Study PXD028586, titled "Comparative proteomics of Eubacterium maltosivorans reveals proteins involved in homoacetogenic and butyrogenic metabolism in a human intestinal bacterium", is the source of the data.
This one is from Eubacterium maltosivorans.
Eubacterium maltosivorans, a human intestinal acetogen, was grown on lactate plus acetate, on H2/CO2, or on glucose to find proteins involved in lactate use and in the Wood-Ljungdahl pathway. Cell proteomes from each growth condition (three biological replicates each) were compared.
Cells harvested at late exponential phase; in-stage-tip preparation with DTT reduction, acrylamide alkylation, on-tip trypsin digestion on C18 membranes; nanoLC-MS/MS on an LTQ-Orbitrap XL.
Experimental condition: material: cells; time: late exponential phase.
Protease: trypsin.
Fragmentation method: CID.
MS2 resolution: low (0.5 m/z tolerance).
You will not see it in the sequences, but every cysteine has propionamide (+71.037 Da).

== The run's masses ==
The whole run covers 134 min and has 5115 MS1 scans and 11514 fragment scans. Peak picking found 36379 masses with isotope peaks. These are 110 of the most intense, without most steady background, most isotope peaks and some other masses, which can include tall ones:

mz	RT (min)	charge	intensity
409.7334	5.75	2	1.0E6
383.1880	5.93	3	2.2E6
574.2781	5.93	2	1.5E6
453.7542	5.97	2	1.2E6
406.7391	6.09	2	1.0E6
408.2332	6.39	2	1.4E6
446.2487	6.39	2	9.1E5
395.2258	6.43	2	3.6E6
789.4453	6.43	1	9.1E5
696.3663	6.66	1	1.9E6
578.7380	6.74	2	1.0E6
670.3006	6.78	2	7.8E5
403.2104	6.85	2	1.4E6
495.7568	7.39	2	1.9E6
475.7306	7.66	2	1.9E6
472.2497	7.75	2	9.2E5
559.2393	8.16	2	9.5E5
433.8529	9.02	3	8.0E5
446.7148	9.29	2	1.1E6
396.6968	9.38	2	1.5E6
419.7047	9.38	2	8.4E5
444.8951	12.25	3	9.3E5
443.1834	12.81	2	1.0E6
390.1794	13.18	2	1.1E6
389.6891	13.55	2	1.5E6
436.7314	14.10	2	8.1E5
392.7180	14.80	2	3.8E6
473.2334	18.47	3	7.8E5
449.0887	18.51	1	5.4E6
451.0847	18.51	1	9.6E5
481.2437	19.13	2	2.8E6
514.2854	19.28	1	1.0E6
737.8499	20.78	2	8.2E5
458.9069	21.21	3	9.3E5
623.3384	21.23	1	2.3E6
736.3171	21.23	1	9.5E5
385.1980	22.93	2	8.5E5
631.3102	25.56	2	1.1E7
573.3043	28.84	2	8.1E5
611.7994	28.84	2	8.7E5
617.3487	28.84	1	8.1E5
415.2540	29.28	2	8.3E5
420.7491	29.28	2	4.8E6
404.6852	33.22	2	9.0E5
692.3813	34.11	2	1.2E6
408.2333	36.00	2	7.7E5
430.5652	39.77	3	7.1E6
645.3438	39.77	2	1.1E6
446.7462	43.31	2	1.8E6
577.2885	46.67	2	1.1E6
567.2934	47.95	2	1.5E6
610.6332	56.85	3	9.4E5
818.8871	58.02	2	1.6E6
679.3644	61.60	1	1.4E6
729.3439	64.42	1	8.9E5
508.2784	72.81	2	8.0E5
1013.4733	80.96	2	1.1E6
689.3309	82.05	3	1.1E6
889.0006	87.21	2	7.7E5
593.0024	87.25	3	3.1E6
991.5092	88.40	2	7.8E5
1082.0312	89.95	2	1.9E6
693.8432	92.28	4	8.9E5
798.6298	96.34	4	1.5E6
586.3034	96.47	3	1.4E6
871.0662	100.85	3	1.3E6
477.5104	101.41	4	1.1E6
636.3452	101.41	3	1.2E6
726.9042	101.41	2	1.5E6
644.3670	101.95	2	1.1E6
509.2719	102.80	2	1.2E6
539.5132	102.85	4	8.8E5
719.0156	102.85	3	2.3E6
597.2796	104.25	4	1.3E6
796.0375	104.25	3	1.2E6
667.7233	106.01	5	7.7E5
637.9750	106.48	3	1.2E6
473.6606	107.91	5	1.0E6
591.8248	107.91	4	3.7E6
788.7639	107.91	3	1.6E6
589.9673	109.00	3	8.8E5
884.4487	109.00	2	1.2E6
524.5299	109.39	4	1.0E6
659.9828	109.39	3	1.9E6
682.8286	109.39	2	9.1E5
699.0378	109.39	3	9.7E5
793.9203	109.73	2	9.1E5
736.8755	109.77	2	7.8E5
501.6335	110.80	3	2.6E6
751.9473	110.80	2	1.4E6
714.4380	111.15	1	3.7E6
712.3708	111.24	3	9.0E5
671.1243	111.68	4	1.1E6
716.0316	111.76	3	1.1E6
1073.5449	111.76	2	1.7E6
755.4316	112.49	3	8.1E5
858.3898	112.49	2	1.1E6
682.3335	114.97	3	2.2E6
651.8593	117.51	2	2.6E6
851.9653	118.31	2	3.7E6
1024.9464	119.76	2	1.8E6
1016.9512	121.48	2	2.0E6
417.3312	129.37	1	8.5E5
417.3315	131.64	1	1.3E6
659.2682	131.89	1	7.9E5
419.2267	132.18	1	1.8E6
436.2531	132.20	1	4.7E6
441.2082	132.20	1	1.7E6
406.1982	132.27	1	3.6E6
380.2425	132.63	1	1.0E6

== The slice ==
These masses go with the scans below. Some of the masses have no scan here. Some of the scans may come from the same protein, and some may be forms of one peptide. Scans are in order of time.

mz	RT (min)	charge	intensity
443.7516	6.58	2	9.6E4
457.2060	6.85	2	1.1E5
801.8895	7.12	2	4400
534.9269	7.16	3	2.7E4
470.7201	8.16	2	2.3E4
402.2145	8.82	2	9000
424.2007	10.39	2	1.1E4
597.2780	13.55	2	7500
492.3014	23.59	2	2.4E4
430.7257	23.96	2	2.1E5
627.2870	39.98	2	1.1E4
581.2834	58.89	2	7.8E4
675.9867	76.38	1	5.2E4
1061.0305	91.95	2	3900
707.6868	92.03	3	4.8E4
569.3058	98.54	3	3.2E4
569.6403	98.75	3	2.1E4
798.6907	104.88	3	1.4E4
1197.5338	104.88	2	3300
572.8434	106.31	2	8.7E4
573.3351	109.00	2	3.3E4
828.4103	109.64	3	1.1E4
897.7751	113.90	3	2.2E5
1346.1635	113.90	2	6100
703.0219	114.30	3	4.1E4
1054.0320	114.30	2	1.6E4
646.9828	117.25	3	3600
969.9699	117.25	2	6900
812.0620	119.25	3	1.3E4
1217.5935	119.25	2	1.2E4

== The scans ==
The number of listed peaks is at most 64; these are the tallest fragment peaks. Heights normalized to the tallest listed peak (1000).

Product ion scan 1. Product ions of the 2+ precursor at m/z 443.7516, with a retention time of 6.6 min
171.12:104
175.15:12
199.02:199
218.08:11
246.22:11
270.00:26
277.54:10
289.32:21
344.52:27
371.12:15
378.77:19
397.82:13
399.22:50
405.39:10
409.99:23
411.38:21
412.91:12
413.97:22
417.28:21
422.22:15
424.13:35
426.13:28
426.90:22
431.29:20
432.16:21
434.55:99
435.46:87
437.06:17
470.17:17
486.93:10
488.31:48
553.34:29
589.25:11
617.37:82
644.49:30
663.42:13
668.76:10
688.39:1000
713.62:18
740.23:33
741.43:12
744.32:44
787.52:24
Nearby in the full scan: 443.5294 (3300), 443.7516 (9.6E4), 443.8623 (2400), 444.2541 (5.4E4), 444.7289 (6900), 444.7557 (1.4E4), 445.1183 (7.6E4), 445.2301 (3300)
Suggested sequence: VVAEAQAAK
How sure: almost certain, 99%
Other possibilities: none close
Assigned peaks:
171.12 a2
199.02 b2
289.32 y3
399.22 b4
417.28 y4
434.55 parent-18^2+
488.31 y5
617.37 y6
688.39 y7
740.23 b8
787.52 y8

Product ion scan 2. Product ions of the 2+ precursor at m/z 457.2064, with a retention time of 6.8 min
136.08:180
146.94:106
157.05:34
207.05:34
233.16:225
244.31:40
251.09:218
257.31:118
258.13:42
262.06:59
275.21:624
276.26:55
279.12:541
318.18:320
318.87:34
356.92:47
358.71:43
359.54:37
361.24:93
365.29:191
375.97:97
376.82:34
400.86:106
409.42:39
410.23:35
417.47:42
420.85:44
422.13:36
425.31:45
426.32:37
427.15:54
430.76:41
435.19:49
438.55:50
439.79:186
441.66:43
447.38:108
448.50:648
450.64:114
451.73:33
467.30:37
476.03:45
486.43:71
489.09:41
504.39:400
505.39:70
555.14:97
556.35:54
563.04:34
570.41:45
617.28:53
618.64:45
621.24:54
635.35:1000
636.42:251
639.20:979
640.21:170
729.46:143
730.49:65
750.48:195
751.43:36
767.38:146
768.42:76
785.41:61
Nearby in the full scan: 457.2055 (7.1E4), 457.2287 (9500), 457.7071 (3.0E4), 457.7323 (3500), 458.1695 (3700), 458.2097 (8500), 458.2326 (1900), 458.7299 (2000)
Suggested sequence: YDMGGDKK
How sure: almost certain, 99%
Other possibilities: none close
Assigned peaks:
146.94 y1
251.09 a2
257.31 y2-18
275.21 y2
279.12 b2
318.18 y6^2+
375.97 y7^2+
447.38 y4
448.50 parent-18^2+
467.30 b4
504.39 y5
505.39 y5 iso1
617.28 y6-18
621.24 b6-18
635.35 y6
636.42 y6 iso1
639.20 b6
640.21 b6 iso1
750.48 y7
751.43 y7 iso1
767.38 b7
768.42 b7 iso1

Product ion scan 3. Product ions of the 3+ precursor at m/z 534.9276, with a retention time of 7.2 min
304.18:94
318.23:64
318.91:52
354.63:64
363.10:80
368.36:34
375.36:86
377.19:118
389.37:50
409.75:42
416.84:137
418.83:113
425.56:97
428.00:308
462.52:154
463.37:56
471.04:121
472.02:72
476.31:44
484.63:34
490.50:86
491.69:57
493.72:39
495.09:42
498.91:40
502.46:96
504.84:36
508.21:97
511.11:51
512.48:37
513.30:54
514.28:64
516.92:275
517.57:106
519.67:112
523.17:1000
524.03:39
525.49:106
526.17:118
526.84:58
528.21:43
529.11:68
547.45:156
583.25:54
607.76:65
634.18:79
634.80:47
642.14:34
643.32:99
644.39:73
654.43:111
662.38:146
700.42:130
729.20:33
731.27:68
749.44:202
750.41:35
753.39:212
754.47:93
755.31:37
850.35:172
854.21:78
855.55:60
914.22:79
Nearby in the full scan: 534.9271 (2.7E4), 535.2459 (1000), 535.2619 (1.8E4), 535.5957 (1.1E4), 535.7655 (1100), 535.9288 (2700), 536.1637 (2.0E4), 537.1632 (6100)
Suggested sequence: TGHSTVAVTSDGTANGK
How sure: almost certain, 99%
Other possibilities: none close
Assigned peaks:
318.23 y3
375.36 y8^2+
377.19 b8^2+
389.37 y4
418.83 b9-18^2+
428.00 b9^2+
462.52 b10-18^2+
490.50 y5
547.45 y6
583.25 b6
643.32 b14^2+
654.43 b7 or y14^2+
662.38 y7
700.42 b15^2+
749.44 y8
750.41 y8 iso1
753.39 b8
754.47 b8 iso1
850.35 y9

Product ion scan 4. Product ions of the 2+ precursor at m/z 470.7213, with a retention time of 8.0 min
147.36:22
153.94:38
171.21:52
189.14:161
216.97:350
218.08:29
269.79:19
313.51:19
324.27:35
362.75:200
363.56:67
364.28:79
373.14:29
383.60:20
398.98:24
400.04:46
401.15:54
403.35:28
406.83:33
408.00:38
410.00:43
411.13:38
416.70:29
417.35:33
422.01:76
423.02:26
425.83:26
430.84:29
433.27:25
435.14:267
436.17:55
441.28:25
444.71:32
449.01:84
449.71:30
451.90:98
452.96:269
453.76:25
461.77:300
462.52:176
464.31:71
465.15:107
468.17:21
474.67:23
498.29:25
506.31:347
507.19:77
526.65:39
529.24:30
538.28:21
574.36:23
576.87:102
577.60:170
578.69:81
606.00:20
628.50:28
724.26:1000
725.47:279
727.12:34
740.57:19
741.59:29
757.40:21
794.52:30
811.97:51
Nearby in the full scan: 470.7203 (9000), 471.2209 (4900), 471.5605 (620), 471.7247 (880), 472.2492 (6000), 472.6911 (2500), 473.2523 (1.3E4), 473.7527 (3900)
Suggested sequence: SEFAGGGSTK
How sure: almost certain, 99%
Other possibilities: none close
Assigned peaks:
189.14 a2
216.97 b2
362.75 y8^2+
364.28 b3
435.14 b4
436.17 b4 iso1
449.01 y5
461.77 parent-18^2+
462.52 parent-17^2+
506.31 y6
507.19 y6 iso1
724.26 y8

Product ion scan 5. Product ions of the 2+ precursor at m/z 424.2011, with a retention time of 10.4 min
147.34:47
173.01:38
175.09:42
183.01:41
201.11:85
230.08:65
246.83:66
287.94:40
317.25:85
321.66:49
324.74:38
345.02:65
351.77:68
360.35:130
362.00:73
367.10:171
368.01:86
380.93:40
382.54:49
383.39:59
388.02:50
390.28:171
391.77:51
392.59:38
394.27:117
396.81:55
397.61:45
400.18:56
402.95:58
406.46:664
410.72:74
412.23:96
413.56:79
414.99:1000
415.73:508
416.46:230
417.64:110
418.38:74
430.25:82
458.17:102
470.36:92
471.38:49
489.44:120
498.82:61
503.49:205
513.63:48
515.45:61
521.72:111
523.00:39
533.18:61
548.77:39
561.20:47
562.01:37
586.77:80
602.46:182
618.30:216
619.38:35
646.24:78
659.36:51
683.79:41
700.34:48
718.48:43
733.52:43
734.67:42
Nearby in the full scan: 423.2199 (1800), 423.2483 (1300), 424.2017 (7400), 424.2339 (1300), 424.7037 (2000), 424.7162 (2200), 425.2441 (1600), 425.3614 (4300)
Suggested sequence: DNGMSPVK
How sure: more likely than not, 75%
Other possibilities: none close
Assigned peaks:
230.08 b2
400.18 b4-18
412.23 y4-18
414.99 parent-18^2+
430.25 y4
561.20 y5
602.46 b6
618.30 y6
619.38 y6 iso1

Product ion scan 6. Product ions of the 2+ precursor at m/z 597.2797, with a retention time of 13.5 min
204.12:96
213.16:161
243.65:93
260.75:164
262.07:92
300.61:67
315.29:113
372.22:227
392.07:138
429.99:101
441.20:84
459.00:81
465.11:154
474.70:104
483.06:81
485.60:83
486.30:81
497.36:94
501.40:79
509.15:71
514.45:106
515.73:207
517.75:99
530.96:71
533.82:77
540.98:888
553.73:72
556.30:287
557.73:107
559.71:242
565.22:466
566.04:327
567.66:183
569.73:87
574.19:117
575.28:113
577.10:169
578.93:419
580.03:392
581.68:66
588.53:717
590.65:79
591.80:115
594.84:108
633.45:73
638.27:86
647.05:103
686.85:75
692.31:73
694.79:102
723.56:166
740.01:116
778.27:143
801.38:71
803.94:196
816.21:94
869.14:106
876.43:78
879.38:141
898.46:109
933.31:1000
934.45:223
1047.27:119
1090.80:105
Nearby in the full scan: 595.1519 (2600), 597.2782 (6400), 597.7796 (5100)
Suggested sequence: IM[+15.9949]GM[+15.9949]EPIEGGK
How sure: almost certain, 99%
Other possibilities: none close
Assigned peaks:
204.12 y2
260.75 y3 or b2
300.61 y6^2+
465.11 b4
540.98 y10^2+
588.53 parent-18^2+
876.43 y8
933.31 y9
934.45 y9 iso1
1047.27 b10

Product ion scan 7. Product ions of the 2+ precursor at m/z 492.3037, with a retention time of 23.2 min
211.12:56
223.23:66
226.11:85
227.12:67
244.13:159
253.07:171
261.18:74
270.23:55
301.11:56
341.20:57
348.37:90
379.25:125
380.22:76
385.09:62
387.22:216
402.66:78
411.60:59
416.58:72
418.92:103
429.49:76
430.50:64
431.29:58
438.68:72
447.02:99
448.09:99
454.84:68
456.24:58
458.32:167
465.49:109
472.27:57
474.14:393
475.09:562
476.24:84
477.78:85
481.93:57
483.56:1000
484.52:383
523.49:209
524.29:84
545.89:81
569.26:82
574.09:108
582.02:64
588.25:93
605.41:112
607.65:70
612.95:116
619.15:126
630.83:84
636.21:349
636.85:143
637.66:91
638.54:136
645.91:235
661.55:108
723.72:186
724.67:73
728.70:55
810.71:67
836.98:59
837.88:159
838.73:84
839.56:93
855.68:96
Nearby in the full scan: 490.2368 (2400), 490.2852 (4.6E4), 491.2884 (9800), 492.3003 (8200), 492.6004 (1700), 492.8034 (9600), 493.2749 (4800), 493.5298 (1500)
Suggested sequence: RVPLGLSNK
How sure: highly likely, 95%
Other possibilities: none close
Assigned peaks:
348.37 y3
483.56 parent-18^2+
523.49 b5
723.72 b7
724.67 b7 iso1
728.70 y7
810.71 y8-17
837.88 b8
838.73 b8 iso1

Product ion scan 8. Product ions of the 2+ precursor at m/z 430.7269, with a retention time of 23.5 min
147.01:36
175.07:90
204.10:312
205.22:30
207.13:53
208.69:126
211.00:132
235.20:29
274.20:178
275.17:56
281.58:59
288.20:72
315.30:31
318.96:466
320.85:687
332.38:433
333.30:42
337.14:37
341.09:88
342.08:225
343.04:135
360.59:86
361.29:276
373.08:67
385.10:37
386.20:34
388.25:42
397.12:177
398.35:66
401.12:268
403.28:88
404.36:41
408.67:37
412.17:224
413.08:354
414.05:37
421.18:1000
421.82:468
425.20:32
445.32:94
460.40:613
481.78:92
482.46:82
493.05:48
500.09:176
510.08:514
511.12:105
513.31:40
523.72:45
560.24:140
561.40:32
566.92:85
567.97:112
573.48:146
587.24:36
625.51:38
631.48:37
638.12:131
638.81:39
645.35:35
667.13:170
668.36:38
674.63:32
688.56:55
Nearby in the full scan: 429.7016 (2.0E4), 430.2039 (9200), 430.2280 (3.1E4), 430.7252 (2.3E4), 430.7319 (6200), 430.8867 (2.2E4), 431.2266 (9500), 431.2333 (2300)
Suggested sequence: DGDIVSVR
How sure: almost certain, 99%
Other possibilities: none close
Assigned peaks:
175.07 y1
274.20 y2
288.20 b3
361.29 y3
401.12 b4
421.82 parent-18^2+
460.40 y4
500.09 b5
573.48 y5
587.24 b6
688.56 y6

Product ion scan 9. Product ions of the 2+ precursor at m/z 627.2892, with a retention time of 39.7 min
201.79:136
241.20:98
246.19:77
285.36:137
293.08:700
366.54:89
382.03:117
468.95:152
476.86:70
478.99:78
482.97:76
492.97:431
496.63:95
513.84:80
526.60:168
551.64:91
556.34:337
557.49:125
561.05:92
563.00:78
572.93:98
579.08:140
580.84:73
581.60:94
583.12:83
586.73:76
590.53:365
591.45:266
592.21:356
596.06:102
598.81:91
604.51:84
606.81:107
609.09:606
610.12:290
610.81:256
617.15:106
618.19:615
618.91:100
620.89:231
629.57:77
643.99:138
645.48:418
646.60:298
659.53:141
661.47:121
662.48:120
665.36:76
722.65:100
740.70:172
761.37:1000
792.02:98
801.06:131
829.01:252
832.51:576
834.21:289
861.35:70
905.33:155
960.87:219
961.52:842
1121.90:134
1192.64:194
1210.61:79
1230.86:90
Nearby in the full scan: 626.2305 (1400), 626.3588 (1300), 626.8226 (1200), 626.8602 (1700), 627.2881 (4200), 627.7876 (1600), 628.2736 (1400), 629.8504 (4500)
Suggested sequence: YEEAPAMISDK
How sure: almost certain, 99%
Other possibilities: none close
Assigned peaks:
293.08 b2
492.97 b4
618.19 parent-18^2+
761.37 y7
832.51 y8
905.33 b8
961.52 y9

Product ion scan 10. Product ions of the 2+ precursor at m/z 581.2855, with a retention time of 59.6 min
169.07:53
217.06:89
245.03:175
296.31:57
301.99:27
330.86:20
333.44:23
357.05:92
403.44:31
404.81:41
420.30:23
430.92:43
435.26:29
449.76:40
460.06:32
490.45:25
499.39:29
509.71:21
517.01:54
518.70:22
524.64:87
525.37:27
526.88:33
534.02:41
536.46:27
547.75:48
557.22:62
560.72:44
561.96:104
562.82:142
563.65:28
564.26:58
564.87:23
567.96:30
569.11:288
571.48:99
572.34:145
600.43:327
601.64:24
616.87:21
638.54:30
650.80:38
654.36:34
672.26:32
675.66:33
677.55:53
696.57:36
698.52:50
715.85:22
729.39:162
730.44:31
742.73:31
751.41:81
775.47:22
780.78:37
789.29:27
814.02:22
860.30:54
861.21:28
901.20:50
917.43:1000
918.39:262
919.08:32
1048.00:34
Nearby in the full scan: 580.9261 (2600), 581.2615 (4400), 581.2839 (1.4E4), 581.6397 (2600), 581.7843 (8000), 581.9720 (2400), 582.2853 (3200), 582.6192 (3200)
Suggested sequence: IMGMEPIEGGK
How sure: almost certain, 99%
Other possibilities: none close
Assigned peaks:
217.06 a2
245.03 b2
301.99 b3
524.64 y10^2+
561.96 b5
572.34 parent-18^2+
600.43 y6
729.39 y7
730.44 y7 iso1
860.30 y8
861.21 y8 iso1
901.20 b8
917.43 y9
918.39 y9 iso1

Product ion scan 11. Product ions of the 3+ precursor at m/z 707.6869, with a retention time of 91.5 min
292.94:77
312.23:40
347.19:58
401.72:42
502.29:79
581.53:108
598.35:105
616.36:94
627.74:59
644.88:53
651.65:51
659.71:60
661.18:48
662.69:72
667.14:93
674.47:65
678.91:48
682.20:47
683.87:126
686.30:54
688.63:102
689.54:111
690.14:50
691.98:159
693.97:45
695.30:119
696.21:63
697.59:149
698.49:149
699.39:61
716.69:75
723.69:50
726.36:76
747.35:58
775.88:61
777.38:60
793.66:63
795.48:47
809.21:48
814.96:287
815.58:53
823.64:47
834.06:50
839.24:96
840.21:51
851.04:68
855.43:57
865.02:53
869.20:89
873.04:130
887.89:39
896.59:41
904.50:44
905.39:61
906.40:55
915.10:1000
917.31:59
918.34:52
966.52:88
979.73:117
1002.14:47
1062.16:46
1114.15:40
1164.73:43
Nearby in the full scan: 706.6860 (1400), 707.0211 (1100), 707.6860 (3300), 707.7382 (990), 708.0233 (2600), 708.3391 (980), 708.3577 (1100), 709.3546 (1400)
Suggested sequence: YEEAPAMISDKVVAEAQAAK
How sure: highly likely, 85%
Other possibilities: none close
Assigned peaks:
661.18 b6
688.63 y7
814.96 y16^2+
905.39 b8
915.10 y18^2+
979.73 y19^2+

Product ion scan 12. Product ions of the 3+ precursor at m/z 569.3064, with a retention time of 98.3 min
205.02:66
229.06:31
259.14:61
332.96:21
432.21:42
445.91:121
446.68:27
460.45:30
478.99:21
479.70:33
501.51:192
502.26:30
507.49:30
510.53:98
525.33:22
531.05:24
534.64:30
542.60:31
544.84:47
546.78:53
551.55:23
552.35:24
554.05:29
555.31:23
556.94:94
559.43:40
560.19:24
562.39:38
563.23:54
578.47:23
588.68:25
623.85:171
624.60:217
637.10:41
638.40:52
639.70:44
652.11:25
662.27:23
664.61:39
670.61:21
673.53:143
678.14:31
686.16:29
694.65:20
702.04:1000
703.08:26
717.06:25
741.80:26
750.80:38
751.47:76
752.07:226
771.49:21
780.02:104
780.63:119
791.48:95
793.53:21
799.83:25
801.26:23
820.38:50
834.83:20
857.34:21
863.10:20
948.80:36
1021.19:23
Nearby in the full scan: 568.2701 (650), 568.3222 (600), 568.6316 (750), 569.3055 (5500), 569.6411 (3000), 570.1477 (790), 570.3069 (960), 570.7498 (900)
Suggested sequence: FGVGVNLEPMKVPYR
How sure: almost certain, 99%
Other possibilities: none close
Assigned peaks:
205.02 b2
445.91 y7^2+
501.51 y13^3+ or y8-18^2+
510.53 y8^2+
623.85 y10^2+
662.27 y5
673.53 y11^2+
702.04 y12^2+
751.47 y13^2+
780.02 y14^2+
793.53 y6

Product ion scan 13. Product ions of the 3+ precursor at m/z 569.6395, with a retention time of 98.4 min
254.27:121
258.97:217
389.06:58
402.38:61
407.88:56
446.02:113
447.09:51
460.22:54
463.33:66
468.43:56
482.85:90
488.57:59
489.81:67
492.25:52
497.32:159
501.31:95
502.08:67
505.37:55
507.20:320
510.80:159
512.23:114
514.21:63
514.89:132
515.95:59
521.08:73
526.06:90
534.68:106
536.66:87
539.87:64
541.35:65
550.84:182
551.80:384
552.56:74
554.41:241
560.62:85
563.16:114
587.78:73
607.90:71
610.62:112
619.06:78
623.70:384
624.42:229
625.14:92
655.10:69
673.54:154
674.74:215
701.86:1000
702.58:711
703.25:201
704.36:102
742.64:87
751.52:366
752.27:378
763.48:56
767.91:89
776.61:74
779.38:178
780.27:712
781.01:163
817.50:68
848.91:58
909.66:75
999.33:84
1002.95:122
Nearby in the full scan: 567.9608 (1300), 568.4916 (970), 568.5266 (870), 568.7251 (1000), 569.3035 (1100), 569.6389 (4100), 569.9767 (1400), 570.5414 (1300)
Suggested sequence: FGVGVNLEPMKVPYR selected as M+1
How sure: highly likely, 90%
Other possibilities: FGVGVN[+0.9840]LEPMKVPYR (less likely, 5%)
Assigned peaks (best match):
446.02 y7^2+
460.22 b5
501.31 y8-18^2+ or y13^3+
623.70 y10^2+
673.54 y11^2+
701.86 y12^2+
742.64 y13-18^2+
751.52 y13^2+
780.27 y14^2+

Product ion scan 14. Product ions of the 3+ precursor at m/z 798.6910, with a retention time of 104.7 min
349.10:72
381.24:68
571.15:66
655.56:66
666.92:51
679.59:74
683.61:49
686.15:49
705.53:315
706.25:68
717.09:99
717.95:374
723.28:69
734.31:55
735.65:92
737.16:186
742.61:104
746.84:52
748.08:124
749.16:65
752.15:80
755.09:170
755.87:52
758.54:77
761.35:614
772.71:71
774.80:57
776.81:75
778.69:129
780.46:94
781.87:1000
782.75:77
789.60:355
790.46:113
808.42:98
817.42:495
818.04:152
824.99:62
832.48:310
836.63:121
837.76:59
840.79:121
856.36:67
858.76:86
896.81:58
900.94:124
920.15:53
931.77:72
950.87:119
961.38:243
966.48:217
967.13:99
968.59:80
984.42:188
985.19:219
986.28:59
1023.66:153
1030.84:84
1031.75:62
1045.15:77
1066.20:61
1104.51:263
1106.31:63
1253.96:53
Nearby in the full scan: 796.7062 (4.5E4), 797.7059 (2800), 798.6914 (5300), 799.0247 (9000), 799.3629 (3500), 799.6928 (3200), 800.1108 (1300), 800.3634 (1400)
Against scan 9, this peptide measures about 1140.49 Da heavier. Recurring here: scan 9's y7, y8 and y9.
Suggested sequence: GEFEMEYVRYEEAPAMISDK
How sure: almost certain, 99%
Other possibilities: none close
Assigned peaks:
349.10 y3
381.24 y7^2+
705.53 y12^2+
717.09 b11^2+
723.28 b6
755.09 y13^2+
761.35 y7
781.87 b12^2+
808.42 b13-18^2+
817.42 b13^2+
832.48 y8
836.63 y14^2+
900.94 y15^2+
961.38 y9
966.48 y16^2+
985.19 b8
986.28 b8 iso1
1023.66 b17^2+
1030.84 y17^2+
1104.51 y18^2+

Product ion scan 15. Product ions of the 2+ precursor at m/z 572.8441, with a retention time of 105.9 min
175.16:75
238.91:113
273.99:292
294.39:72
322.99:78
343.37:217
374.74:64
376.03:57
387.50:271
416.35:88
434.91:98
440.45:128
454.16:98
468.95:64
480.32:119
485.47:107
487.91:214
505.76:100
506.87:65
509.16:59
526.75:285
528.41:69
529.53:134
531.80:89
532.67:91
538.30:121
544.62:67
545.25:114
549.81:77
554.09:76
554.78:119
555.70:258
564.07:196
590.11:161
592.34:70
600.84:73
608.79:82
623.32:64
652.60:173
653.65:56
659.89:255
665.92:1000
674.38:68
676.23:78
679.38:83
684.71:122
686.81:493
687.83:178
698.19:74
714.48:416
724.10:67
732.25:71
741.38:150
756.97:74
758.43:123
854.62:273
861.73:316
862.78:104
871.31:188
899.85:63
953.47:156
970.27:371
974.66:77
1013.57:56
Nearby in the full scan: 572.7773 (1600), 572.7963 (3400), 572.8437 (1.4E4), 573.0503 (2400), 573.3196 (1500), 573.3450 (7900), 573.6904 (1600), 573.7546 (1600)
Suggested sequence: GLIFNNVLVR
How sure: almost certain, 99%
Other possibilities: none close
Assigned peaks:
175.16 y1
273.99 y2
387.50 y3
487.91 y8^2+
528.41 b5-17
544.62 y9^2+
545.25 b5
564.07 parent-18^2+
714.48 y6
741.38 b7-17
758.43 b7
854.62 b8-17
861.73 y7
862.78 y7 iso1
953.47 b9-17
974.66 y8

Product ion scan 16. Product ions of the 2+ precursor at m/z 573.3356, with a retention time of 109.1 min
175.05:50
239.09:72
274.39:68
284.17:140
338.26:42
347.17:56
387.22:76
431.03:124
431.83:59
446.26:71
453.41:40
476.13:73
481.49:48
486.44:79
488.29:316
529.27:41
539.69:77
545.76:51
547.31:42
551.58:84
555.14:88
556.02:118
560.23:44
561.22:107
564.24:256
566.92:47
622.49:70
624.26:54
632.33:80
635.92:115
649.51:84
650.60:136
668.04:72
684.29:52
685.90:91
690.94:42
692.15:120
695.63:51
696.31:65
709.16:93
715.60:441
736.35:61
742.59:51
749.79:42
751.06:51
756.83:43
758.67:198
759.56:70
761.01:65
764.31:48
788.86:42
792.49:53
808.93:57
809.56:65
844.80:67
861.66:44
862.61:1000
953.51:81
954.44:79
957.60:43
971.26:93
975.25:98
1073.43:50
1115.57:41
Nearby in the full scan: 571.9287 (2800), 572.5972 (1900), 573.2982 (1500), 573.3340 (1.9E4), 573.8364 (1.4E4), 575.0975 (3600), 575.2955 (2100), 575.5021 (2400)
Relative to scan 15, the neutral mass is about 0.98 Da heavier. The peaks in common include scan 15's y1, y3 and y8^2+.
Suggested sequence: GLIFN[+0.9840]NVLVR
How sure: more likely than not, 70%
Other possibilities: GLIFNN[+0.9840]VLVR (less likely, 30%)
Assigned peaks (best match):
175.05 y1
284.17 b3
387.22 y3
431.03 b4
486.44 y4
488.29 y8^2+
529.27 b5-17
564.24 parent-18^2+
632.33 a6
715.60 y6
862.61 y7
953.51 b9-18
975.25 y8

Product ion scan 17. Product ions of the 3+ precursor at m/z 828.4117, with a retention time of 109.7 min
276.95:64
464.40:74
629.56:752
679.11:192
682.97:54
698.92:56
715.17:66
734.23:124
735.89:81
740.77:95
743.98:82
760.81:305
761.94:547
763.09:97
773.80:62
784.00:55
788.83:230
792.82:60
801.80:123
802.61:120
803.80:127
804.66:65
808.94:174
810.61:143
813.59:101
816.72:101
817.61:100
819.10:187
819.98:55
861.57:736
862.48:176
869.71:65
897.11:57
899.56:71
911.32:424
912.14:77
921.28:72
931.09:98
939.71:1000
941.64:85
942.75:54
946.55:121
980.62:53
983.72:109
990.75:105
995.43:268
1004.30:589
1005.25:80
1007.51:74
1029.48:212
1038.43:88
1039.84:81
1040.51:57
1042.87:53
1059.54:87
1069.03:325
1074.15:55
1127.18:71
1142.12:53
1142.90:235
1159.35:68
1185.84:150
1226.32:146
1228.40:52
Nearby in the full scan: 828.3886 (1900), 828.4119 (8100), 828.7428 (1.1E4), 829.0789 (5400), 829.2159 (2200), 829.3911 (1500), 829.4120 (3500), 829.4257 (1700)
Suggested sequence: LSFEEGVDSYVPYAGPLRDNVR
How sure: almost certain, 99%
Other possibilities: none close
Assigned peaks:
629.56 y11^2+
679.11 y12^2+
743.98 b13^2+
760.81 y13^2+
761.94 y20^3+
803.80 y14^2+
861.57 y15^2+
911.32 y16^2+
939.71 y17^2+
946.55 b9-18
980.62 y9-17
1004.30 y18^2+
1039.84 b19-18^2+ or b19-17^2+
1059.54 y19-18^2+
1142.12 y20^2+
1185.84 y21^2+

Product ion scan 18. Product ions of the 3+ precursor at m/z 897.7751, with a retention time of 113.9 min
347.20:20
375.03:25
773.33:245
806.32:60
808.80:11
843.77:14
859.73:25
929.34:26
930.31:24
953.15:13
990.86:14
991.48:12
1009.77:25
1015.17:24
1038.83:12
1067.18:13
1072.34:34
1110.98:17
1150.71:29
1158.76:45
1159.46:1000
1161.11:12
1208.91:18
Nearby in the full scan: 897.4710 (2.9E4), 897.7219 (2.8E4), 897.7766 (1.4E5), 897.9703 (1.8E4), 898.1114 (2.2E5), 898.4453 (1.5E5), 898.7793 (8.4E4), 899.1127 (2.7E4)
Suggested sequence: AGFVPSDSNVTPDATMQDILDLKEK
How sure: highly likely, 90%
Other possibilities: none close
Assigned peaks:
375.03 b4
773.33 y21^3+
806.32 y22^3+
1009.77 y18^2+
1159.46 y21^2+

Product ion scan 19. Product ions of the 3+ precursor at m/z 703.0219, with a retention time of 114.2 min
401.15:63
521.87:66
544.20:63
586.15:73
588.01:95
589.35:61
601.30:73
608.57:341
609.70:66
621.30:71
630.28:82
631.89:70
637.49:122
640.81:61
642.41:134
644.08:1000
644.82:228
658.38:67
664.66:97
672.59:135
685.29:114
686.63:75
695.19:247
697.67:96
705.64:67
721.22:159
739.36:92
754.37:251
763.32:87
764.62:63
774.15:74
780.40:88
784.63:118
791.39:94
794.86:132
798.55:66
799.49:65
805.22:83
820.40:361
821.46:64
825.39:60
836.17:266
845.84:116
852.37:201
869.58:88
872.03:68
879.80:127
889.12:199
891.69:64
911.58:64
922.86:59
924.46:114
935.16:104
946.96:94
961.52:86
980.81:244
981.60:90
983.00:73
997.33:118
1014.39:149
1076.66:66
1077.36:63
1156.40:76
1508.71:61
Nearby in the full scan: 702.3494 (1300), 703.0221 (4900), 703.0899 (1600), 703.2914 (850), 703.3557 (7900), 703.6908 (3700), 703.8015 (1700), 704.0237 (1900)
Suggested sequence: GLQDCMVEGVLAGYPVTGVK
How sure: highly likely, 90%
Other possibilities: none close
Assigned peaks:
588.01 b5
608.57 b11^2+
644.08 b12^2+
695.19 y14^2+
754.37 b14^2+
763.32 y7
820.40 y8
821.46 y8 iso1
852.37 b16^2+
891.69 y9
980.81 b19^2+

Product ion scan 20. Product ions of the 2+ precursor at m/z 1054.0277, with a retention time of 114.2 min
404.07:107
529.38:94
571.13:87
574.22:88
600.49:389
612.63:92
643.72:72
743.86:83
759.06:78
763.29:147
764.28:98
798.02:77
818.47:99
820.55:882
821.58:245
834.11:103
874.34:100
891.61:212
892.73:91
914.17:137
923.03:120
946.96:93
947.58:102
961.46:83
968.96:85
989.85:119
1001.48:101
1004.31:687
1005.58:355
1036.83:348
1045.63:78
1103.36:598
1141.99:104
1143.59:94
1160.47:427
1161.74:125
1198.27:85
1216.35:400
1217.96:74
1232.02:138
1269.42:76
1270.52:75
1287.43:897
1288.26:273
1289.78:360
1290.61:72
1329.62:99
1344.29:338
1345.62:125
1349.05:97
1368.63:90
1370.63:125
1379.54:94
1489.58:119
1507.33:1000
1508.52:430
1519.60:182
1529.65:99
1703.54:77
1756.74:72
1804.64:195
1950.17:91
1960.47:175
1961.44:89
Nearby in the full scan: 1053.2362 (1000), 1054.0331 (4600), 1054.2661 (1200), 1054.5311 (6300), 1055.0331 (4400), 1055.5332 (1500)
Suggested sequence: GLQDCMVEGVLAGYPVTGVK
How sure: almost certain, 99%
Other possibilities: none close
Assigned peaks:
404.07 y4
571.13 b5-17
600.49 y6
763.29 y7
820.55 y8
821.58 y8 iso1
874.34 y9-17
946.96 b8
968.96 y18^2+
1004.31 y10 or b9
1103.36 y11
1160.47 y12
1198.27 b11-18
1216.35 b11
1269.42 b12-18
1287.43 b12
1288.26 b12 iso1
1289.78 y13
1290.61 y13 iso1
1344.29 b13
1370.63 y14-18
1489.58 b14-18
1507.33 b14
1508.52 b14 iso1
1519.60 y15
1703.54 b16
1804.64 b17

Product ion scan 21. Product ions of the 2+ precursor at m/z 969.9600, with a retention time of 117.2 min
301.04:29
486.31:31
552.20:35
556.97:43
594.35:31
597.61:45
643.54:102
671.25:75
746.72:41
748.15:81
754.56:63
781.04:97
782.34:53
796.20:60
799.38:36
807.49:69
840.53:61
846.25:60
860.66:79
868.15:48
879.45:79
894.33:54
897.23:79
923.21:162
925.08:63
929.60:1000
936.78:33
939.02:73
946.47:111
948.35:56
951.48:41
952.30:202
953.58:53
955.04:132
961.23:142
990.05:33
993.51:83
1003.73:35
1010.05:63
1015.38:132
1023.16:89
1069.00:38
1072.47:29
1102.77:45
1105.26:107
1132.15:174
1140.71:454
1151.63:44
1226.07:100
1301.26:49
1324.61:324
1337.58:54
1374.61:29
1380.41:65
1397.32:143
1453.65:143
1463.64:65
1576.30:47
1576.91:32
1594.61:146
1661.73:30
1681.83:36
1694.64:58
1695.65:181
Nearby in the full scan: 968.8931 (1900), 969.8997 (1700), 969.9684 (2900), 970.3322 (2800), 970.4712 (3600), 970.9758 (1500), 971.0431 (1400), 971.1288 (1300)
Suggested sequence: QEDLEALFGEGYELTPK
How sure: almost certain, 99%
Other possibilities: none close
Assigned peaks:
486.31 b4
782.34 b7-17
799.38 b7
807.49 y7
946.47 b8
961.23 parent-18^2+
993.51 y9
1140.71 y10
1324.61 y12
1453.65 y13
1463.64 b13-18
1594.61 b14
1681.83 y15
1695.65 b15

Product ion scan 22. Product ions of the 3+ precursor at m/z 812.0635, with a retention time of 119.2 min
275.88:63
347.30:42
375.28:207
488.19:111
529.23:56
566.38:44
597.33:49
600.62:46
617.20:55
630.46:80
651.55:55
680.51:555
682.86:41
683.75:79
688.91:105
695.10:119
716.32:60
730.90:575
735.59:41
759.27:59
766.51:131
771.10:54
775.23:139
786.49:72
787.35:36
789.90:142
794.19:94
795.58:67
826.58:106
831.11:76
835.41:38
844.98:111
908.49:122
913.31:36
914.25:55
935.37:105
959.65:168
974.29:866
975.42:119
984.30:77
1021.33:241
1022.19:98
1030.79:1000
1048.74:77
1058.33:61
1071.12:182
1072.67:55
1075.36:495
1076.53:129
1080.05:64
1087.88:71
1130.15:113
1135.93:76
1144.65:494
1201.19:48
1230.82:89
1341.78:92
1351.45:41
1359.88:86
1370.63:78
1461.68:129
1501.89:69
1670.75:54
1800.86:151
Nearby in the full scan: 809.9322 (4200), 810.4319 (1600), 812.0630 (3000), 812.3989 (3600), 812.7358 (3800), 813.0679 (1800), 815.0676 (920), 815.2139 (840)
Suggested sequence: AGFVPSDSNVTPDATMQDILDLK
How sure: highly likely, 90%
Other possibilities: none close
Assigned peaks:
275.88 b3
375.28 y3 or b4
488.19 y4
529.23 b11-18^2+
680.51 y12^2+
716.32 y6
730.90 y13^2+
908.49 b18-18^2+
974.29 b10 or b19^2+
1021.33 b20-18^2+ or y19-18^2+
1030.79 y19^2+ or b20^2+
1071.12 y20-18^2+
1075.36 b11
1080.05 y20^2+
1087.88 b21^2+
1144.65 b22^2+

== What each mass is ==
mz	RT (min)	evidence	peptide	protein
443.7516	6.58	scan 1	VVAEAQAAK	fusA
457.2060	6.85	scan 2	YDMGGDKK	IMP dehydrogenase (A0A4P9C9K0)
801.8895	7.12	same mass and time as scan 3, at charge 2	TGHSTVAVTSDGTANGK	IMP dehydrogenase (A0A4P9C9K0)
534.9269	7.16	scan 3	TGHSTVAVTSDGTANGK	IMP dehydrogenase (A0A4P9C9K0)
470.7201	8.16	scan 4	SEFAGGGSTK	RpiB/LacA/LacB family sugar-phosphate isomerase (A0A4P9CAJ9)
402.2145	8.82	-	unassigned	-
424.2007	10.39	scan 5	DNGMSPVK (uncertain)	IMP dehydrogenase (A0A4P9C9K0), if the peptide is right
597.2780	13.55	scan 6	IM[+15.9949]GM[+15.9949]EPIEGGK	fusA
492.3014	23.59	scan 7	RVPLGLSNK	Phosphate propanoyltransferase (A0A4P9CCT2)
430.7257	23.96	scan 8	DGDIVSVR	Phosphate propanoyltransferase (A0A4P9CCT2)
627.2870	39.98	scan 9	YEEAPAMISDK	fusA
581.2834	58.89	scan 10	IMGMEPIEGGK	fusA
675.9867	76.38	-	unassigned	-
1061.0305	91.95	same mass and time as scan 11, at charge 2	YEEAPAMISDKVVAEAQAAK	fusA
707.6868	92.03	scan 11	YEEAPAMISDKVVAEAQAAK	fusA
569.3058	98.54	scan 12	FGVGVNLEPMKVPYR	fusA
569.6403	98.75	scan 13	FGVGVNLEPMKVPYR selected as M+1	fusA
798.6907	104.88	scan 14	GEFEMEYVRYEEAPAMISDK	fusA
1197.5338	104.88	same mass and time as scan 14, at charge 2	GEFEMEYVRYEEAPAMISDK	fusA
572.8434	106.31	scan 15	GLIFNNVLVR	Phosphate propanoyltransferase (A0A4P9CCT2)
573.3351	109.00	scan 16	GLIFN[+0.9840]NVLVR (site uncertain)	Phosphate propanoyltransferase (A0A4P9CCT2)
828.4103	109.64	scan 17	LSFEEGVDSYVPYAGPLRDNVR	IMP dehydrogenase (A0A4P9C9K0)
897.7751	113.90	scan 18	AGFVPSDSNVTPDATMQDILDLKEK	IMP dehydrogenase (A0A4P9C9K0)
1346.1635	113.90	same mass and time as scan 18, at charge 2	AGFVPSDSNVTPDATMQDILDLKEK	IMP dehydrogenase (A0A4P9C9K0)
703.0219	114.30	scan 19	GLQDCMVEGVLAGYPVTGVK	fusA
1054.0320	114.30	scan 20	GLQDCMVEGVLAGYPVTGVK	fusA
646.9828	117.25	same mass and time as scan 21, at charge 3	QEDLEALFGEGYELTPK	Phosphate propanoyltransferase (A0A4P9CCT2)
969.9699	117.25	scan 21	QEDLEALFGEGYELTPK	Phosphate propanoyltransferase (A0A4P9CCT2)
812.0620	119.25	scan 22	AGFVPSDSNVTPDATMQDILDLK	IMP dehydrogenase (A0A4P9C9K0)
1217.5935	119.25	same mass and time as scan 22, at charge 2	AGFVPSDSNVTPDATMQDILDLK	IMP dehydrogenase (A0A4P9C9K0)

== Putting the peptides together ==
- Scans 1, 6, 9, 10, 11, 12, 13, 14, 19 and 20: 7 peptides of Elongation factor G (fusA, A0A4P9CBN8). These scans cover residues 464-478, 540-559, 626-636 and 663-691 of its 694 residues.
- Scans 2, 3, 17, 18 and 22: 5 peptides of IMP dehydrogenase (CPZ25_008460, A0A4P9C9K0). These scans cover residues 101-142 and 419-448 of its 502 residues. Scan 5 may belong here too.
- Scans 7, 8, 15, 16 and 21: 4 peptides of Phosphate propanoyltransferase (CPZ25_020025, A0A4P9CCT2). These scans cover residues 4-12, 18-34, 138-145 and 151-160 of its 219 residues.